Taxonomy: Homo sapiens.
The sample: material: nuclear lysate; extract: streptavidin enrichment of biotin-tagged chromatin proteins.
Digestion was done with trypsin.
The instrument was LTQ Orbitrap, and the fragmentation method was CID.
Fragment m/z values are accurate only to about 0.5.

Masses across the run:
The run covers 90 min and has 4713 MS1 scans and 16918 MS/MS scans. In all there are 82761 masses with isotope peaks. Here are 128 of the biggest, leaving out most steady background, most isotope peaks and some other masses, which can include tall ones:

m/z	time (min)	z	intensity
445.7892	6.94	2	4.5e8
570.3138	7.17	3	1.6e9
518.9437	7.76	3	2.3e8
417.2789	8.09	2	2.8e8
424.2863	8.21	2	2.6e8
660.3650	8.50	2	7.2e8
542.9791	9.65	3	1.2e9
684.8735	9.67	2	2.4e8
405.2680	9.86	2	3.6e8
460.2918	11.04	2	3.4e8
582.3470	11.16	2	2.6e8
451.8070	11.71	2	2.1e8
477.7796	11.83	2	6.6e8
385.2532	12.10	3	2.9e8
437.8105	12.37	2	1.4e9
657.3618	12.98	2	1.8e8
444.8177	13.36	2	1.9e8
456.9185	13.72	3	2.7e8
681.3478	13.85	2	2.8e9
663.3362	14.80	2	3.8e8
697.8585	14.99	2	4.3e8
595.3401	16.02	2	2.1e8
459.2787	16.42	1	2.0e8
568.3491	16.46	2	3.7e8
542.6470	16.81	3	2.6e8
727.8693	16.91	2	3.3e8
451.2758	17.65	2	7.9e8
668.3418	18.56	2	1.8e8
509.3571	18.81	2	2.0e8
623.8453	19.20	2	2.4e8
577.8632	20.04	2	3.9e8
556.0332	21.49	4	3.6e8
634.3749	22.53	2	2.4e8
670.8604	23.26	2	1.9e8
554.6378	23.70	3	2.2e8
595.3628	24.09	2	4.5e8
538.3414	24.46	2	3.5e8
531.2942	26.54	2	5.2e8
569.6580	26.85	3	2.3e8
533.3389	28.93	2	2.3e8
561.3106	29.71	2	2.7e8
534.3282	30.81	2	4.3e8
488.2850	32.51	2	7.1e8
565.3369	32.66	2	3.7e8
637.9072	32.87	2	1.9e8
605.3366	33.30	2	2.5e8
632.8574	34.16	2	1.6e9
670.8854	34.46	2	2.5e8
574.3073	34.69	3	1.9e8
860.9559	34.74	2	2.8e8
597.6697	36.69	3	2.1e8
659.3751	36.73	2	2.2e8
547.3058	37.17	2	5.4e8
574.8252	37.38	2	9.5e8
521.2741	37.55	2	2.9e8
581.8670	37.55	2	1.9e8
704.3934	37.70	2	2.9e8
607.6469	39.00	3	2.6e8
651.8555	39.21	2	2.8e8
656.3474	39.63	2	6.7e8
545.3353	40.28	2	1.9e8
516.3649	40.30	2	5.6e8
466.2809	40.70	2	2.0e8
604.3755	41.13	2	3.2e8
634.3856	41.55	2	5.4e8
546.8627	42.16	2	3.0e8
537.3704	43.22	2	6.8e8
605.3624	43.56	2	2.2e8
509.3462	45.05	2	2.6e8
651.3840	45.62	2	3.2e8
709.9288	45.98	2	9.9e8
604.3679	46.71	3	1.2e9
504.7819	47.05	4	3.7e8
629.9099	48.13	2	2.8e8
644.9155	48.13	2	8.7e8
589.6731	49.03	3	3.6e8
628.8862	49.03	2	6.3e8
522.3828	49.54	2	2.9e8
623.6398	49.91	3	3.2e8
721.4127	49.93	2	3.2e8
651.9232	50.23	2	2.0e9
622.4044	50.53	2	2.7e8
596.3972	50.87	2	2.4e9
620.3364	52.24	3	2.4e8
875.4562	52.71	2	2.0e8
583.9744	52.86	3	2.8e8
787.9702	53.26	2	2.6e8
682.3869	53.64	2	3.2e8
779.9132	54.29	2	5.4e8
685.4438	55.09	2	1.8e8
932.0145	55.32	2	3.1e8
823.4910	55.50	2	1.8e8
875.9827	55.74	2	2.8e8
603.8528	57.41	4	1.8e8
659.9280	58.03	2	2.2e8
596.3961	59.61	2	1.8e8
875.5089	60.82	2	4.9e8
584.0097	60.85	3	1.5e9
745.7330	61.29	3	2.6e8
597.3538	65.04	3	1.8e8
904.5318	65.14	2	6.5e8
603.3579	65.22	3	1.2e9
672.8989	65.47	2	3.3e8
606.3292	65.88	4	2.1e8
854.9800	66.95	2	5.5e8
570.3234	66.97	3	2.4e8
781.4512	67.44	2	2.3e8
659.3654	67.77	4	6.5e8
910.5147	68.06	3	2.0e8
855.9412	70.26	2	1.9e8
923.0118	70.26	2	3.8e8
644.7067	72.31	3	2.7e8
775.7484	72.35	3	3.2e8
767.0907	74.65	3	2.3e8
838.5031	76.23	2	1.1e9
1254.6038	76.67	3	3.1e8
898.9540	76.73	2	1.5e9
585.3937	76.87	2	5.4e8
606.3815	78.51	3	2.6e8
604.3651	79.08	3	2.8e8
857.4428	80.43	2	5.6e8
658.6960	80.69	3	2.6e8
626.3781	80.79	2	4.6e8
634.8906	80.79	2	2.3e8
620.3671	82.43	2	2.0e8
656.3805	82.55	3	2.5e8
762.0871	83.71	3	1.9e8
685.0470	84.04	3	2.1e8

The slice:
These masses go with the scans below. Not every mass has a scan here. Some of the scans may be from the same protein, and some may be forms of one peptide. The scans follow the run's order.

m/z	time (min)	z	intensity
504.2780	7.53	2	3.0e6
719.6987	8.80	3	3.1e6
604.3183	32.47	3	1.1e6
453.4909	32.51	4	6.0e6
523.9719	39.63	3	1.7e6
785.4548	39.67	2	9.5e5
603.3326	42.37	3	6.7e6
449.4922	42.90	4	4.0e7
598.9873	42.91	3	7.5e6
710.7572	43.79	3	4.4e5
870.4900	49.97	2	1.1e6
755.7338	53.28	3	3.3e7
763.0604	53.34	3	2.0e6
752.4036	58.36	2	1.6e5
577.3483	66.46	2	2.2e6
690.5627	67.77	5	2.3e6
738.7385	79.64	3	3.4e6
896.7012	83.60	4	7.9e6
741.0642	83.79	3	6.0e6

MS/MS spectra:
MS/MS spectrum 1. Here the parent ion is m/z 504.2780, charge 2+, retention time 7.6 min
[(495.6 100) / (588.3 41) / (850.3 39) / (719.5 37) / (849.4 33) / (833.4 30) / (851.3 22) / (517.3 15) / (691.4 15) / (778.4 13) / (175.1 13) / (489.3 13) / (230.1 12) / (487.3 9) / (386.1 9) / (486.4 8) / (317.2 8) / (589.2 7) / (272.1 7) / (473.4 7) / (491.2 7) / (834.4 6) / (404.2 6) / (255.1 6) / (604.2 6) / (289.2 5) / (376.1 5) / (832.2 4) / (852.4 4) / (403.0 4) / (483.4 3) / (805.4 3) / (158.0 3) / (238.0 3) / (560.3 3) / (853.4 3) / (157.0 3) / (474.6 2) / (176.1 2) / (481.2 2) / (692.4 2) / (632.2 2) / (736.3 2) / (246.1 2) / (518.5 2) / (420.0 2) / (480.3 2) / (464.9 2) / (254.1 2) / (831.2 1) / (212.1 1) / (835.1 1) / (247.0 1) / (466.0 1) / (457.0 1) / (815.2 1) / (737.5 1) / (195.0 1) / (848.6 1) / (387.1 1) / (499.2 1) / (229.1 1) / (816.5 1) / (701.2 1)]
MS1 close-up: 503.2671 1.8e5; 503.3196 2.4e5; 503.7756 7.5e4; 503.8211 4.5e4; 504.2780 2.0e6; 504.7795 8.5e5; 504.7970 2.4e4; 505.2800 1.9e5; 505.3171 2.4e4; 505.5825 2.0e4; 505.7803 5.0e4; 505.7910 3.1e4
Proposed peptide: [TMT6plex]-SSLAMNR
Probability correct: 0.99
Explained peaks:
- 157.0: y1-H2O
- 158.0: y1-NH3
- 175.1: y1
- 272.1: y2-NH3
- 317.2: b1
- 386.1: b2-H2O
- 387.1: b2-H2O iso1
- 403.0: y3-NH3
- 404.2: b2
- 489.3: a3
- 491.2: y4
- 495.6: precursor-H2O^2
- 517.3: b3
- 518.5: b3 iso1
- 560.3: a4
- 588.3: b4
- 589.2: b4 iso1
- 604.2: y5
- 691.4: y6
- 692.4: y6 iso1
- 719.5: b5
- 805.4: a6
- 833.4: b6
- 834.4: b6 iso1

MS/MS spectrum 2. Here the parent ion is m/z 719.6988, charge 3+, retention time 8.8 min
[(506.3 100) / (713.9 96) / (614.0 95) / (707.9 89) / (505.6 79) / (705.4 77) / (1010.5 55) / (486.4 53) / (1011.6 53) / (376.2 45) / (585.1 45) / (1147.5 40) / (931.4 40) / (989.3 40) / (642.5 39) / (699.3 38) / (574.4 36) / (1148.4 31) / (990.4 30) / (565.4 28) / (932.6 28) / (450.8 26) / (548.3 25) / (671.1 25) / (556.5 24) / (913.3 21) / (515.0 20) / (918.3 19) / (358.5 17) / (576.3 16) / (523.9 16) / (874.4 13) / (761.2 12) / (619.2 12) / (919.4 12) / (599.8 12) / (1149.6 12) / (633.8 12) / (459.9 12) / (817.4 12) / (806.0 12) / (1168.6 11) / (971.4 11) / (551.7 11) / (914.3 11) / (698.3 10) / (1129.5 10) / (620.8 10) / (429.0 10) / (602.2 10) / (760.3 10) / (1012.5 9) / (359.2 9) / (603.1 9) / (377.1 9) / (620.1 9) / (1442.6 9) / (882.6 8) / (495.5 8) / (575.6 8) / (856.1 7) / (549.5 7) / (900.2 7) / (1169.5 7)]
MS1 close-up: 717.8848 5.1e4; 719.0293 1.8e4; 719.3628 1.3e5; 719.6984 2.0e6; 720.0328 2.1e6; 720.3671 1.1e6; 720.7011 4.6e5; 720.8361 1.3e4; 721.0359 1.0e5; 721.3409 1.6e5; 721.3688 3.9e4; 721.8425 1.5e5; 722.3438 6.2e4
Proposed peptide: [TMT6plex]-AEGDSAGTAGT[Dehydrated]PGGTPAGDK[TMT6plex]
Probability correct: 0.25
Other contenders: [TMT6plex]-AEGDSAGTAGTPGGT[Dehydrated]PAGDK[TMT6plex] (0.15)
The site of the modification is ambiguous.
Explained peaks (first sequence):
- 359.2: y1-NH3 or y5^2
- 376.2: y1
- 377.1: y1 iso1
- 459.9: b8^2
- 495.5: b9^2
- 515.0: y9^2 or b10-H2O^2
- 523.9: b10^2
- 548.3: y3
- 549.5: y3 iso1
- 556.5: y10^2 or b11-H2O^2
- 565.4: b11^2
- 585.1: y11^2
- 602.2: b4
- 614.0: b12^2
- 619.2: y4
- 642.5: b13^2
- 698.3: y5-H2O
- 699.3: y14^2
- 713.9: precursor-H2O^3
- 760.3: b6
- 817.4: y6 or b7
- 874.4: y7
- 882.6: b19-H2O^2
- 900.2: b8-H2O
- 913.3: y8-H2O
- 914.3: y8-H2O iso1
- 918.3: b8
- 919.4: b8 iso1
- 931.4: y8
- 932.6: y8 iso1
- 971.4: b9-H2O
- 989.3: b9
- 990.4: b9 iso1
- 1129.5: b11
- 1168.6: y11
- 1169.5: y11 iso1

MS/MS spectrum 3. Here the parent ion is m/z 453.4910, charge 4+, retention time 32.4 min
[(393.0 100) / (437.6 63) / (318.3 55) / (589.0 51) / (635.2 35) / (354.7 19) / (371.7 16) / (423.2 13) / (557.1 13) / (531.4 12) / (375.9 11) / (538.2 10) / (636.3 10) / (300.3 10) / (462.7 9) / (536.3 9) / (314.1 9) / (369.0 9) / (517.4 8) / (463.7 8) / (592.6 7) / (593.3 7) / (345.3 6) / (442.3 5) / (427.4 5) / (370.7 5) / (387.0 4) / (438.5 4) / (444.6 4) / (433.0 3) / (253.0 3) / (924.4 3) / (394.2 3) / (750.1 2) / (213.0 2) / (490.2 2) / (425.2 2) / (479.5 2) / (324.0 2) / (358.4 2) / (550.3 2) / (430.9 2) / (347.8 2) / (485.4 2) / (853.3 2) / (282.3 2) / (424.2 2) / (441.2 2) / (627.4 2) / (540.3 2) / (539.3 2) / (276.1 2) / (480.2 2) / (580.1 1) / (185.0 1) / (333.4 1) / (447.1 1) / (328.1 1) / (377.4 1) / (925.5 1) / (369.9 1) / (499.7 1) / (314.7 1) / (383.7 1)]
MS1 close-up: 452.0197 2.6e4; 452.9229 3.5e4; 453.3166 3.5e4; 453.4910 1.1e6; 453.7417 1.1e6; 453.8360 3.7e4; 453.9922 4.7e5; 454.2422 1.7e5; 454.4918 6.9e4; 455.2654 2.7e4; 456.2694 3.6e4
Proposed peptide: [TMT6plex]-M[Oxidation]IHLLAHDPDFTR
Probability correct: 0.99
Explained peaks:
- 318.3: y5^2
- 354.7: b7^3
- 370.7: b4^2
- 375.9: y6^2
- 393.0: b8^3
- 423.2: y3
- 424.2: y3 iso1
- 427.4: b5^2
- 462.7: b6^2
- 490.2: b2
- 531.4: b7^2
- 536.3: y9^2
- 538.2: y4
- 539.3: y4 iso1
- 589.0: b8^2
- 635.2: y5
- 636.3: y5 iso1
- 750.1: y6
- 924.4: b6
- 925.5: b6 iso1

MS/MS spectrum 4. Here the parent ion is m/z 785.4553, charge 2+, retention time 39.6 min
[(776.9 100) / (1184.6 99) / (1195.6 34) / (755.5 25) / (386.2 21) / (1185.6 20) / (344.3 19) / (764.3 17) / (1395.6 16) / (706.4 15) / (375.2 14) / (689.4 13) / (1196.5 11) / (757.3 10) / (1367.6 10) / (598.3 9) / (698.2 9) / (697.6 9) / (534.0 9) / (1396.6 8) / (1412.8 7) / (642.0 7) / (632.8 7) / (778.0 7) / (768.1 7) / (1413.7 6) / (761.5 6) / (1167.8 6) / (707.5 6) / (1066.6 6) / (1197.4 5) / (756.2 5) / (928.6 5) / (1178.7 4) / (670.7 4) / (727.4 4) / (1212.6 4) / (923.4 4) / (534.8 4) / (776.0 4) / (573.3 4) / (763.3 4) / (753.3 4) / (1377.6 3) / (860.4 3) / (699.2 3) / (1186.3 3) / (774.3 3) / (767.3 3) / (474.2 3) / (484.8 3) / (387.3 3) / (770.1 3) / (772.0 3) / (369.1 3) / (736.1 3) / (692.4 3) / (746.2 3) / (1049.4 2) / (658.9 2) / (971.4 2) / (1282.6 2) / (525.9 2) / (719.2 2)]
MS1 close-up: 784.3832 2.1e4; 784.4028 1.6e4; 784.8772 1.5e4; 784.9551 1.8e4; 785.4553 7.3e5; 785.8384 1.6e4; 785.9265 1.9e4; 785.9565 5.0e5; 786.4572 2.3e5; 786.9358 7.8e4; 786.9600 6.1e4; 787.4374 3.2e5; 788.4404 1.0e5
Proposed peptide: [TMT6plex]-RPVQAWVESLR
Probability correct: 0.98
Explained peaks:
- 375.2: y3
- 386.2: b1
- 387.3: b1 iso1
- 534.0: b7^2
- 598.3: b8^2
- 689.4: b10-H2O^2
- 692.4: b4-H2O
- 698.2: b10^2
- 764.3: b5-NH3
- 860.4: y7
- 971.4: y8-NH3
- 1066.6: b7
- 1184.6: y10
- 1185.6: y10 iso1
- 1195.6: b8
- 1196.5: b8 iso1
- 1282.6: b9
- 1367.6: a10
- 1377.6: b10-H2O
- 1395.6: b10
- 1396.6: b10 iso1

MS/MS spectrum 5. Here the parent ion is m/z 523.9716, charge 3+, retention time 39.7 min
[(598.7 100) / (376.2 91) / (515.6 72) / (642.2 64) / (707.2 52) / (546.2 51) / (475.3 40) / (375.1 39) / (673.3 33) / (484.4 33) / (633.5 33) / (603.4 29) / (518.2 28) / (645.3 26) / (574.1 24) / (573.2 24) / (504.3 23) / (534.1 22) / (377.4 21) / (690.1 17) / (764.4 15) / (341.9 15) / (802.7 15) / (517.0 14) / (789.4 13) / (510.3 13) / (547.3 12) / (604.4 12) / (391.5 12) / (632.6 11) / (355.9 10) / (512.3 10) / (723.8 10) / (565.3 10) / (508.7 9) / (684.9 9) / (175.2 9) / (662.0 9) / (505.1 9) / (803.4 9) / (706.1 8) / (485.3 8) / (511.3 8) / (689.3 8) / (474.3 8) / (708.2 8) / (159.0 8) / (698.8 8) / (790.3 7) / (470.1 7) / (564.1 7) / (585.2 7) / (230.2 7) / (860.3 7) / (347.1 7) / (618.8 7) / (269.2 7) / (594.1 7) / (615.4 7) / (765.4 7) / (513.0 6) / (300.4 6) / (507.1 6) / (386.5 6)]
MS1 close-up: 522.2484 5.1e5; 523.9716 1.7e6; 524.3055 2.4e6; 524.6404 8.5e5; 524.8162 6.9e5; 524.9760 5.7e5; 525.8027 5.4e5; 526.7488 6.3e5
Same neutral mass as scan 4, in a different charge state and at about the same time. The peaks in common include that scan's b7^2, b8^2, y3 and y7.
Proposed peptide: [TMT6plex]-RPVQAWVESLR
Probability correct: 0.99
Explained peaks:
- 159.0: imm W
- 175.2: y1
- 355.9: b4^2
- 375.1: y3
- 391.5: b5^2
- 475.3: b6-H2O^2
- 484.4: b6^2
- 504.3: y4
- 505.1: y4 iso1
- 518.2: precursor-H2O^3
- 534.1: b7^2
- 565.3: b3-NH3
- 598.7: b8^2
- 603.4: y5
- 604.4: y5 iso1
- 642.2: b9^2
- 789.4: y6
- 790.3: y6 iso1
- 860.3: y7

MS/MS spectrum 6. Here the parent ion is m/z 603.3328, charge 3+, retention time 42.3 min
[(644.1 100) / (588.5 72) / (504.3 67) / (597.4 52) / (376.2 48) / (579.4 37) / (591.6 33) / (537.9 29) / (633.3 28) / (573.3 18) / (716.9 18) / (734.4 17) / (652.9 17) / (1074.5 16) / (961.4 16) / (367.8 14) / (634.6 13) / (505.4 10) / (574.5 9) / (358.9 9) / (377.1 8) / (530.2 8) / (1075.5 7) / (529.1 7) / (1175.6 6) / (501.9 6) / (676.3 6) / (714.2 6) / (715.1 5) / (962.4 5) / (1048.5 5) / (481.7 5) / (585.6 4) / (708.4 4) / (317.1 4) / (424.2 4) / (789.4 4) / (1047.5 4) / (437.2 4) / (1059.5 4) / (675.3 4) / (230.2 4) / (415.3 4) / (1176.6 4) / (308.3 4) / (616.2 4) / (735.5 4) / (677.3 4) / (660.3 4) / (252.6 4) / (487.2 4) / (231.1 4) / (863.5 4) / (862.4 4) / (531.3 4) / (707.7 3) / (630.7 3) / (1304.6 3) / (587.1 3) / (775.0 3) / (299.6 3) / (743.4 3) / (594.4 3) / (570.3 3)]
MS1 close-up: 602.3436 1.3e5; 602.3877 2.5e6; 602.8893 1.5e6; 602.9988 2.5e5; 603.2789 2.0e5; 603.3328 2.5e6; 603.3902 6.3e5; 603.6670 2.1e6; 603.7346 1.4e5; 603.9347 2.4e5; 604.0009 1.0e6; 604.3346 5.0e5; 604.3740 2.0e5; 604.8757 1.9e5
Proposed peptide: [TMT6plex]-MLVSEGDLTEQK[TMT6plex]
Probability correct: 0.99
Explained peaks:
- 252.6: y2^2
- 317.1: y3^2
- 367.8: y4^2
- 376.2: y1
- 377.1: y1 iso1
- 487.2: y2-NH3
- 504.3: y2
- 505.4: y2 iso1
- 537.9: b8^2
- 573.3: b3
- 574.5: b3 iso1
- 579.4: b9-H2O^2
- 588.5: b9^2
- 597.4: precursor-H2O^3
- 633.3: y3
- 644.1: b10-H2O^2
- 652.9: b10^2
- 660.3: b4
- 716.9: b11^2
- 734.4: y4
- 735.5: y4 iso1
- 789.4: b5
- 961.4: b7
- 1074.5: b8
- 1075.5: b8 iso1
- 1175.6: b9
- 1176.6: b9 iso1
- 1304.6: b10

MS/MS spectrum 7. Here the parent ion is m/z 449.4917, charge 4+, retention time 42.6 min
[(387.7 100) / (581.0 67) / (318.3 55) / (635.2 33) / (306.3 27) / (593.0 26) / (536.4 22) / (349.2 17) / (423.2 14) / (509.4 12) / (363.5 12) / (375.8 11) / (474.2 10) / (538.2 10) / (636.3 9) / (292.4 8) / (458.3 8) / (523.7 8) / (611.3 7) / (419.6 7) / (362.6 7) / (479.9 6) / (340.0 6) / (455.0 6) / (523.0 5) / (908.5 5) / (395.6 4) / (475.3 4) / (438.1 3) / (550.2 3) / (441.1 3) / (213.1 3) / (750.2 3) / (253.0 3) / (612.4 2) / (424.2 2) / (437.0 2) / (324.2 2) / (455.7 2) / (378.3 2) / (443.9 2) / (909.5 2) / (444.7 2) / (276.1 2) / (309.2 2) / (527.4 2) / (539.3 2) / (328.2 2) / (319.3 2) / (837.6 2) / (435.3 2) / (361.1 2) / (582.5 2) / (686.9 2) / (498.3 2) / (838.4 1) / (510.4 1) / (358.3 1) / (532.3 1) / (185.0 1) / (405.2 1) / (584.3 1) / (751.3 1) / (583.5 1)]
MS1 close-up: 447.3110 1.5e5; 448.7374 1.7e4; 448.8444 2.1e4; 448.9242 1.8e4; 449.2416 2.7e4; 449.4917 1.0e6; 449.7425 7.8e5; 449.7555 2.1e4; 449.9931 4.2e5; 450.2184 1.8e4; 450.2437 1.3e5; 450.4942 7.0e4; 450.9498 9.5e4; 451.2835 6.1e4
Relative to scan 3, this peptide measures about 16.00 Da lighter. The peaks in common include that scan's y3, y4, y5, y5^2, y6, y6^2 and y9^2. Moved by the same mass, divided by the ion's charge: scan 3's b2 to 474.2, b4^2 to 362.6, b6 to 908.5, b6^2 to 455.0, b7^3 to 349.2.
Proposed peptide: [TMT6plex]-MIHLLAHDPDFTR
Probability correct: 0.99
Explained peaks:
- 306.3: b3^2
- 318.3: y5^2
- 349.2: b7^3
- 362.6: b4^2
- 375.8: y6^2
- 387.7: b8^3
- 423.2: y3
- 424.2: y3 iso1
- 455.0: b6^2
- 474.2: b2
- 475.3: b2 iso1
- 536.4: y9^2
- 538.2: y4
- 539.3: y4 iso1
- 581.0: b8^2
- 593.0: y10^2
- 611.3: b3
- 612.4: b3 iso1
- 635.2: y5
- 636.3: y5 iso1
- 750.2: y6
- 751.3: y6 iso1
- 908.5: b6
- 909.5: b6 iso1

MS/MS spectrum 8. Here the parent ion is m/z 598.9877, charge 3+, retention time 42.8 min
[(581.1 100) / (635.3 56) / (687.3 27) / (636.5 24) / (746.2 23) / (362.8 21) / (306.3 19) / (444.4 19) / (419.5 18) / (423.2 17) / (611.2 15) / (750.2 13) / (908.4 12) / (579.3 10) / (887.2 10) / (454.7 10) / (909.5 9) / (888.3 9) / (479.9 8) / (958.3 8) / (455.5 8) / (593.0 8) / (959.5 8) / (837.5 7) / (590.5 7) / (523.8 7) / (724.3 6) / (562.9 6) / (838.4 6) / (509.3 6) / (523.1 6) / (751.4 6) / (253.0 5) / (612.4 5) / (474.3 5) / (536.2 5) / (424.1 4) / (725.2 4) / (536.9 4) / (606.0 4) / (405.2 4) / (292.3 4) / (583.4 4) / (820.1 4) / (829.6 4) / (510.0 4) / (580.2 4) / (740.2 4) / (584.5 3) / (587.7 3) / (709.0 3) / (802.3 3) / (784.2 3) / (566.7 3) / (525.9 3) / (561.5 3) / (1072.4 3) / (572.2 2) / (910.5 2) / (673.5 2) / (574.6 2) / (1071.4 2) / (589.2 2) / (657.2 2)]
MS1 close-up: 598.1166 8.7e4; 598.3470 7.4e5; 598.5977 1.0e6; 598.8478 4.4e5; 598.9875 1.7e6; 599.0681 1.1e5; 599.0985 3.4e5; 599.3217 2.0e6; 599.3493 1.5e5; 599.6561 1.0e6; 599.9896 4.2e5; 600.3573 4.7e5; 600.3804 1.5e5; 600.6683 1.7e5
Same neutral mass as scan 7, at another charge and at about the same time. The peaks in common include scan 7's b4^2, b6, b6^2, b8^2, y3, y5, y6 and y9^2.
Proposed peptide: [TMT6plex]-MIHLLAHDPDFTR
Probability correct: 0.99
Explained peaks:
- 306.3: b3^2
- 362.8: b4^2
- 423.2: y3
- 424.1: y3 iso1
- 444.4: y7^2
- 454.7: b6^2
- 474.3: b2
- 479.9: y8^2
- 536.2: y9^2
- 581.1: b8^2
- 611.2: b3
- 612.4: b3 iso1
- 635.3: y5
- 687.3: b10^2
- 724.3: b4
- 750.2: y6
- 837.5: b5
- 887.2: y7
- 908.4: b6
- 909.5: b6 iso1
- 958.3: y8
- 1071.4: y9

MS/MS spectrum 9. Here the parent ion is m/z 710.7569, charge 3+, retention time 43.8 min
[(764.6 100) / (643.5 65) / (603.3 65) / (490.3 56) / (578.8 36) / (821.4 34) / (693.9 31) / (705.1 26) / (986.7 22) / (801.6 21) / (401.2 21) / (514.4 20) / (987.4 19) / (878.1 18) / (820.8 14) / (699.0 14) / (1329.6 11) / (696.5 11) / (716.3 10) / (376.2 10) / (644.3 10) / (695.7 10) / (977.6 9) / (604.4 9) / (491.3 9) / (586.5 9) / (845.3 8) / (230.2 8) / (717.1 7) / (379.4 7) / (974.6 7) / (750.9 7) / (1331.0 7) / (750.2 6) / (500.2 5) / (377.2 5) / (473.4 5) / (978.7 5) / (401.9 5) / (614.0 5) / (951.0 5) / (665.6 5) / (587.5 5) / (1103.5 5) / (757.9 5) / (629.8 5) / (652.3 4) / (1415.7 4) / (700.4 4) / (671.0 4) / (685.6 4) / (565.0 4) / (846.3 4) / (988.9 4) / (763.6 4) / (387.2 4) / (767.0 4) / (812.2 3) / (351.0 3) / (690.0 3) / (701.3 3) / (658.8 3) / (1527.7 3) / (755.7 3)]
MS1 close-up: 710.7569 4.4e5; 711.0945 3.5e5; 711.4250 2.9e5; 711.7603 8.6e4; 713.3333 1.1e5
Proposed peptide: [TMT6plex]-K[TMT6plex]LTPEEEEILNK[TMT6plex]
Probability correct: 0.99
Explained peaks:
- 376.2: y1
- 401.2: b3^2
- 490.3: y2
- 491.3: y2 iso1
- 514.4: b5^2
- 578.8: b6^2
- 603.3: y3
- 604.4: y3 iso1
- 643.5: b7^2
- 665.6: y9^2
- 699.0: b8-H2O^2
- 700.4: b2
- 705.1: precursor-H2O^3
- 716.3: y10^2 or y4
- 764.6: b9^2
- 801.6: b3
- 821.4: b10^2
- 845.3: y5
- 846.3: y5 iso1
- 878.1: b11^2
- 974.6: y6
- 1103.5: y7
- 1329.6: y9
- 1527.7: b9

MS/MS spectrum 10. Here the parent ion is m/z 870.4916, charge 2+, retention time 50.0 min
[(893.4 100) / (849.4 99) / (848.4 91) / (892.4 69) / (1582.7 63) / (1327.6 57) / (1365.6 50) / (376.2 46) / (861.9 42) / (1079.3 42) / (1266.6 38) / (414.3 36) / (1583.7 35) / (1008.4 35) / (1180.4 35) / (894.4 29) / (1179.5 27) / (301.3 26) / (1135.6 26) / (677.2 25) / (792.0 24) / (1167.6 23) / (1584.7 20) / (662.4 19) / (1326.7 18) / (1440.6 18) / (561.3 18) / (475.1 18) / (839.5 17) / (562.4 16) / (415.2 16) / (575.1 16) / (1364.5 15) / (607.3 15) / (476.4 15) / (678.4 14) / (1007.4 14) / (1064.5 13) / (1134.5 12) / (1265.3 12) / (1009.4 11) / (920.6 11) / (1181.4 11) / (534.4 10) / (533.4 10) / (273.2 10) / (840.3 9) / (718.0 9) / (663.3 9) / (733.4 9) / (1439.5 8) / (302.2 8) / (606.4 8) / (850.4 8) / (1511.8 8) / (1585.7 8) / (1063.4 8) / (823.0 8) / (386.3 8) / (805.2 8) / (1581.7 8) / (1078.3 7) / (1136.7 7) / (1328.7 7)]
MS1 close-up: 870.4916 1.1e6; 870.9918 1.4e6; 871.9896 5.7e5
Proposed peptide: [TMT6plex]-ALFTADSQAMVK[TMT6plex]
Probability correct: 0.99
Explained peaks:
- 273.2: a1
- 301.3: b1
- 376.2: y1
- 386.3: a2
- 414.3: b2
- 533.4: a3
- 561.3: b3
- 606.4: y3
- 662.4: b4
- 663.3: b4 iso1
- 733.4: b5
- 848.4: b6
- 892.4: y6
- 1007.4: y7
- 1063.4: b8
- 1134.5: b9
- 1179.5: y9
- 1326.7: y10
- 1364.5: b11

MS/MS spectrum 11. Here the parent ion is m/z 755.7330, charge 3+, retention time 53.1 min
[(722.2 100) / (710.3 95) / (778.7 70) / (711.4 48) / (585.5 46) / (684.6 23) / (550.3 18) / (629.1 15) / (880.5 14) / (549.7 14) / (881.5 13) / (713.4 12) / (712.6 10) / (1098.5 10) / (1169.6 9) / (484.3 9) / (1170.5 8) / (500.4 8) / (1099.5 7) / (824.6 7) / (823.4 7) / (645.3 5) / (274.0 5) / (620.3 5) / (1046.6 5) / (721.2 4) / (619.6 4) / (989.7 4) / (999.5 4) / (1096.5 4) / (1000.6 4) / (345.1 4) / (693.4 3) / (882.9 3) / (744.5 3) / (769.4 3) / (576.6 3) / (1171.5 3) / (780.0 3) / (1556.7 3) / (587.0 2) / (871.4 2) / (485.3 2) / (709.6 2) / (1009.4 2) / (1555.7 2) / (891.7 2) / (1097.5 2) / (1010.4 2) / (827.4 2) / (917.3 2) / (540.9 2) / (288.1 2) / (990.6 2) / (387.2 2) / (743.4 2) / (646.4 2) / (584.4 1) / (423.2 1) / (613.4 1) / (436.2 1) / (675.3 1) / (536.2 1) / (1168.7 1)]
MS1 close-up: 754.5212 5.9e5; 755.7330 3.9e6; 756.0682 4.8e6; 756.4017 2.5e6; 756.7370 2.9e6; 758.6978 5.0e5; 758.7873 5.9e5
Proposed peptide: [TMT6plex]-ATENPEQVASEGLPEPVLR
Probability correct: 0.99
Explained peaks:
- 387.2: y3
- 484.3: y4
- 485.3: y4 iso1
- 549.7: b8^2
- 585.5: b9^2
- 629.1: b10^2
- 645.3: b4
- 646.4: b4 iso1
- 684.6: b11-H2O^2
- 710.3: y6
- 711.4: y6 iso1
- 722.2: b12^2
- 769.4: b13-H2O^2
- 778.7: b13^2
- 823.4: y7
- 871.4: b6
- 880.5: y8
- 891.7: b15^2
- 989.7: b17^2
- 999.5: b7
- 1096.5: y10
- 1097.5: y10 iso1
- 1098.5: b8
- 1099.5: b8 iso1
- 1169.6: b9
- 1170.5: b9 iso1
- 1555.7: b13
- 1556.7: b13 iso1

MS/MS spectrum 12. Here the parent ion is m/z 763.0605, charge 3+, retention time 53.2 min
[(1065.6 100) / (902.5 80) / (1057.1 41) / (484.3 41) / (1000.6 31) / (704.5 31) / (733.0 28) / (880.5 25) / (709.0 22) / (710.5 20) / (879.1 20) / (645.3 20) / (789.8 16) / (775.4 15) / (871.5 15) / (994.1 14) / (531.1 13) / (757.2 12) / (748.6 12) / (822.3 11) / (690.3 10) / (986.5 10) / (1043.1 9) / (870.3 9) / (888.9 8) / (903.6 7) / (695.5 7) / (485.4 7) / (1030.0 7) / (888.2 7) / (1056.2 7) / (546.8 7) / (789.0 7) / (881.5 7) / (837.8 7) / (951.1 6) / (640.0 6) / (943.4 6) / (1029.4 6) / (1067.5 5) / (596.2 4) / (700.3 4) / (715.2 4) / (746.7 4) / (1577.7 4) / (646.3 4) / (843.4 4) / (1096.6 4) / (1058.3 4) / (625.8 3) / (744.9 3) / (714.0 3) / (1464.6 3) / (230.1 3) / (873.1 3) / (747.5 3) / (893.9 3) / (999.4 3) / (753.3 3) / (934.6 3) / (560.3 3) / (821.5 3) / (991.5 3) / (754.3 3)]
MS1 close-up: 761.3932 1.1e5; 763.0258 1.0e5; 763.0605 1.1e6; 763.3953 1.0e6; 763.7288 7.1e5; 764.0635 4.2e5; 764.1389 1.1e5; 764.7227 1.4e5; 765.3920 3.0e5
Relative to scan 11, this peptide measures about 21.98 Da heavier. The peaks in common include scan 11's b4, b6, b7, y4, y6 and y8. Shifted by that mass, divided by the ion's charge: scan 11's b12^2 to 733.0, b13 to 1577.7, b13^2 to 789.8, b15^2 to 902.5, b17^2 to 1000.6.
Proposed peptide: [TMT6plex]-ATENPEQVASEGLPEPVLR + a sodium ion in place of a proton (+21.982 Da) (site open)
Probability correct: 0.90
Explained peaks:
- 484.3: y4
- 485.4: y4 iso1
- 531.1: b3
- 596.2: y5-NH3
- 645.3: b4
- 646.3: b4 iso1
- 695.5: b11-H2O^2
- 704.5: b11^2
- 709.0: y13^2
- 710.5: y6
- 733.0: b12^2
- 757.2: precursor-H2O^3
- 789.8: b13^2
- 822.3: y15^2
- 870.3: y16-H2O^2 or y16-NH3^2
- 871.5: b6
- 879.1: y16^2
- 880.5: y8
- 881.5: y8 iso1
- 902.5: b15^2
- 943.4: y17^2
- 951.1: b16^2
- 991.5: b17-H2O^2
- 994.1: y18^2
- 999.4: b7
- 1000.6: b17^2
- 1057.1: b18^2
- 1464.6: b12
- 1577.7: b13

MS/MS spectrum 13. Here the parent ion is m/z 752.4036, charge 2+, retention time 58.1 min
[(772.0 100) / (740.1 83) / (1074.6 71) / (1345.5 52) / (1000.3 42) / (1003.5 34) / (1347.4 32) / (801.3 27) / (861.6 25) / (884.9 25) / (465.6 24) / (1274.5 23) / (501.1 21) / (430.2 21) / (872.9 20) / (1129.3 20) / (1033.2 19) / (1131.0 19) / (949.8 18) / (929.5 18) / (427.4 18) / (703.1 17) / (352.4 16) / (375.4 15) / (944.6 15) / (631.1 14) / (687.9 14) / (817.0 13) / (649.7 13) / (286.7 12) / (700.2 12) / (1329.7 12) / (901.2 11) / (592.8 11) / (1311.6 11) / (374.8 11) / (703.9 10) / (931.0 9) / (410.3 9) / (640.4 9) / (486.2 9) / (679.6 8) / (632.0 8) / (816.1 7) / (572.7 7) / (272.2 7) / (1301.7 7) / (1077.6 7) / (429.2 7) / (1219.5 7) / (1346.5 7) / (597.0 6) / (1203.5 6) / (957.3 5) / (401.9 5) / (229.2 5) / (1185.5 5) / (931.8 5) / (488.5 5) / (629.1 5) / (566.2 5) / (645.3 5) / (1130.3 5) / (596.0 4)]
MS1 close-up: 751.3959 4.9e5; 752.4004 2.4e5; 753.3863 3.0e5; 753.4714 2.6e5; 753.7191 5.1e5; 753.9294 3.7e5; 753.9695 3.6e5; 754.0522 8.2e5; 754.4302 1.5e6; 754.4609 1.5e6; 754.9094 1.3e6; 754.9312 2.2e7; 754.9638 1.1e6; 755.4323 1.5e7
Proposed peptide: [TMT6plex]-AEAMALLAEAER
Probability correct: 0.99
Explained peaks:
- 375.4: y3
- 430.2: b2
- 486.2: y4-H2O
- 501.1: b3
- 703.1: b5
- 801.3: y7
- 929.5: b7
- 1000.3: b8
- 1003.5: y9
- 1074.6: y10
- 1185.5: y11-H2O
- 1203.5: y11
- 1301.7: a11
- 1311.6: b11-H2O
- 1329.7: b11

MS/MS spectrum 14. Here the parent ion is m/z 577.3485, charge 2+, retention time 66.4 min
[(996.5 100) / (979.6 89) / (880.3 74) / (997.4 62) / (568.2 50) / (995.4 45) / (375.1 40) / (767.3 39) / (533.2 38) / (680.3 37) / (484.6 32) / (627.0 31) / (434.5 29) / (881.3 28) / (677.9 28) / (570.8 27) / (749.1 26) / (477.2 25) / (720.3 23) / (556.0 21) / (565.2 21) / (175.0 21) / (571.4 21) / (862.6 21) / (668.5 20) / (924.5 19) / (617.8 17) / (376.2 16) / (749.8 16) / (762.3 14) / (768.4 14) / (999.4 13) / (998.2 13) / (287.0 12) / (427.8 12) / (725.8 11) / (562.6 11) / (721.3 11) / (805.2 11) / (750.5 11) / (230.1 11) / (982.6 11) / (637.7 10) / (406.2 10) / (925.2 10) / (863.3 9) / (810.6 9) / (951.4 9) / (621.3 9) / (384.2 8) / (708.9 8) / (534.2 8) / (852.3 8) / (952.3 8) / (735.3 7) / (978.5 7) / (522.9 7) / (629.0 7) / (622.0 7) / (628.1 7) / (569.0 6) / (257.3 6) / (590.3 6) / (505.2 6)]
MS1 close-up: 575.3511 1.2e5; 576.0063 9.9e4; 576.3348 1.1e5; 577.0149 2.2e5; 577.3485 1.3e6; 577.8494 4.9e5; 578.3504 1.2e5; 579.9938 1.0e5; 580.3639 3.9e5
Proposed peptide: [TMT6plex]-GFVFSLVR
Probability correct: 0.99
Explained peaks:
- 175.0: y1
- 287.0: b1
- 406.2: a2
- 434.5: y7^2 or b2
- 505.2: a3
- 533.2: b3
- 534.2: b3 iso1
- 568.2: precursor-H2O^2
- 621.3: y5
- 680.3: b4
- 720.3: y6
- 721.3: y6 iso1
- 767.3: b5
- 768.4: b5 iso1
- 852.3: a6
- 862.6: b6-H2O
- 880.3: b6
- 881.3: b6 iso1
- 979.6: b7

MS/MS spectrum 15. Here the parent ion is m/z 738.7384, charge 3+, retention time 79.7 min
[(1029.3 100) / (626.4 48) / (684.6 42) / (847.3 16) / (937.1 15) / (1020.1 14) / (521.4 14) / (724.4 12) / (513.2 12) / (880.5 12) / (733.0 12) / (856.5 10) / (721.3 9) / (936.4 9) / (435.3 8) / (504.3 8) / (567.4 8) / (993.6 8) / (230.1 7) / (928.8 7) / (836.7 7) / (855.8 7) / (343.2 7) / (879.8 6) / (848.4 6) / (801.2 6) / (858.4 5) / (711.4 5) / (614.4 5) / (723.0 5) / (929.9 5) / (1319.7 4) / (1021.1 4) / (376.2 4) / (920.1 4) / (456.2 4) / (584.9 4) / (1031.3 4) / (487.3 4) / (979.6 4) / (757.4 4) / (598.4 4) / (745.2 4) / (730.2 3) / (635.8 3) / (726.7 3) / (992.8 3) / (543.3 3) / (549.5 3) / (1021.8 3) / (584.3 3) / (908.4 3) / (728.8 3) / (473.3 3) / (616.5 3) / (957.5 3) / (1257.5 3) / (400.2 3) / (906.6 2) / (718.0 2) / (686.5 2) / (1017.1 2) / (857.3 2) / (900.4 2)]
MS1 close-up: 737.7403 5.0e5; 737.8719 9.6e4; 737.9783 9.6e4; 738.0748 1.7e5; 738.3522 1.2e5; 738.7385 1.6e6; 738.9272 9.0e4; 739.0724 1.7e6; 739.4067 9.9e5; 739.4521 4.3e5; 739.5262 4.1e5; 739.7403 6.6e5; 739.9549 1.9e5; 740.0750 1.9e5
Relative to scan 6, this peptide measures about 406.22 Da heavier. Shared peaks include that scan's y1 and y2. Shifted by that mass, divided by the ion's charge: that scan's b11^2 to 920.1 (b15^2 here).
Proposed peptide: [TMT6plex]-LLSAMLVSEGDLTEQK[TMT6plex] and a sodium ion in place of a proton (+21.982 Da), position not fixed by the fragments
Probability correct: 0.90
Explained peaks:
- 343.2: b1
- 376.2: y1
- 456.2: b2
- 487.3: y2-NH3
- 504.3: y2
- 521.4: y7^2
- 543.3: b3
- 614.4: b4
- 684.6: b11^2
- 733.0: precursor-H2O^3
- 858.4: b6
- 920.1: b15^2
- 936.4: y15^2
- 957.5: b7
- 1257.5: y9

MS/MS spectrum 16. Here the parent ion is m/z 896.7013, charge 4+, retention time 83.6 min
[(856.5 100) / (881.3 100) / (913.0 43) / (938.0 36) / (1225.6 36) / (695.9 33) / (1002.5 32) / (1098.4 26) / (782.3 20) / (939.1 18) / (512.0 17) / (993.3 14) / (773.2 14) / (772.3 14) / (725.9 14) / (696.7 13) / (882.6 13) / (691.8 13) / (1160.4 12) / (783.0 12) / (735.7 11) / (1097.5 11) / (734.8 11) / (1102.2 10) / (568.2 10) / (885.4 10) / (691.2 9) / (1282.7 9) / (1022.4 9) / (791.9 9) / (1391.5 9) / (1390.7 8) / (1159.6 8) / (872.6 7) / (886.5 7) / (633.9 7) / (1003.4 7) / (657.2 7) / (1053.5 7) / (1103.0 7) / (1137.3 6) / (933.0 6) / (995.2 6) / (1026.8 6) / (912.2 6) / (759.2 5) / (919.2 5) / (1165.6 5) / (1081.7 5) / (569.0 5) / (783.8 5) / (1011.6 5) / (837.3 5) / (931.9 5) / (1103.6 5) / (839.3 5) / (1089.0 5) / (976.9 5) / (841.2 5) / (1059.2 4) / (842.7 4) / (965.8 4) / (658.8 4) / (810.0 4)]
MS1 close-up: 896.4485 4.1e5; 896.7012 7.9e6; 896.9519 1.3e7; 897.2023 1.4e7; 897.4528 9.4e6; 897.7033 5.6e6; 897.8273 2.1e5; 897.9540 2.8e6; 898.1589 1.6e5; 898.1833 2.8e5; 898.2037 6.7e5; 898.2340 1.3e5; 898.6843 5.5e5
Proposed peptide: [TMT6plex]-LAQDDLHIMDSLELPTGDPQYLTELAHYR
Probability correct: 0.99
Explained peaks:
- 512.0: b7^2
- 568.2: b8^2
- 633.9: b9^2
- 657.2: b4
- 691.8: b10^2
- 695.9: y11^2
- 734.8: b11^2
- 772.3: b5
- 881.3: y15^2
- 885.4: b6
- 1002.5: y8
- 1003.4: y8 iso1
- 1011.6: b16^2
- 1022.4: b7
- 1097.5: b18^2
- 1102.2: y19^2
- 1159.6: y20^2
- 1165.6: y9
- 1282.7: b21-H2O^2
- 1390.7: y11

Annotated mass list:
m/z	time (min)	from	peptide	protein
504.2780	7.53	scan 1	[TMT6plex]-SSLAMNR	SMC4
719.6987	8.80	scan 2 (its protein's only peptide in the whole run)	[TMT6plex]-AEGDSAGTAGT[Dehydrated]PGGTPAGDK[TMT6plex] (only a guess)	SMARCD2, if the peptide is right (rests on one peptide)
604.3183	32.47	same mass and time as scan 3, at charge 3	[TMT6plex]-M[Oxidation]IHLLAHDPDFTR	PDS5A
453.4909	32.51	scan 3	[TMT6plex]-M[Oxidation]IHLLAHDPDFTR	PDS5A
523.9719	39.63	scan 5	[TMT6plex]-RPVQAWVESLR	MRPL4
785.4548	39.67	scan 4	[TMT6plex]-RPVQAWVESLR	MRPL4
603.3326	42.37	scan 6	[TMT6plex]-MLVSEGDLTEQK[TMT6plex]	PDS5A
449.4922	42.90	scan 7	[TMT6plex]-MIHLLAHDPDFTR	PDS5A
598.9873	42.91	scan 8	[TMT6plex]-MIHLLAHDPDFTR	PDS5A
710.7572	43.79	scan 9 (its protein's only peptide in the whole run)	[TMT6plex]-K[TMT6plex]LTPEEEEILNK[TMT6plex]	RPS8 (rests on one peptide)
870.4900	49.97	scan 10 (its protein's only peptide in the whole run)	[TMT6plex]-ALFTADSQAMVK[TMT6plex]	ZKSCAN1 (rests on one peptide)
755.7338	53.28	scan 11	[TMT6plex]-ATENPEQVASEGLPEPVLR	MRPL4
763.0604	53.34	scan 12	[TMT6plex]-ATENPEQVASEGLPEPVLR and a sodium ion in place of a proton (+21.982 Da), position not fixed by the fragments	MRPL4
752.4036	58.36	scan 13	[TMT6plex]-AEAMALLAEAER	NAPA
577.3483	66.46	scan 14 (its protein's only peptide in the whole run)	[TMT6plex]-GFVFSLVR	DOCK6 (rests on one peptide)
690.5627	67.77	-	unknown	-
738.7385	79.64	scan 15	[TMT6plex]-LLSAMLVSEGDLTEQK[TMT6plex] + a sodium ion in place of a proton (+21.982 Da) (site open)	PDS5A
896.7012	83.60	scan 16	[TMT6plex]-LAQDDLHIMDSLELPTGDPQYLTELAHYR	MRPL4
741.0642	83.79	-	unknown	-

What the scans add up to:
- Scans 3, 6, 7, 8 and 15: 3 peptides of Sister chromatid cohesion protein PDS5 homolog A (PDS5A, Q29RF7). These scans cover residues 863-878 and 1005-1017 of its 1337 residues.
- Scans 4, 5, 11, 12 and 16: 3 peptides of Large ribosomal subunit protein uL4m (MRPL4, Q9BYD3). These scans cover residues 31-49, 60-70 and 182-210 of its 311 residues.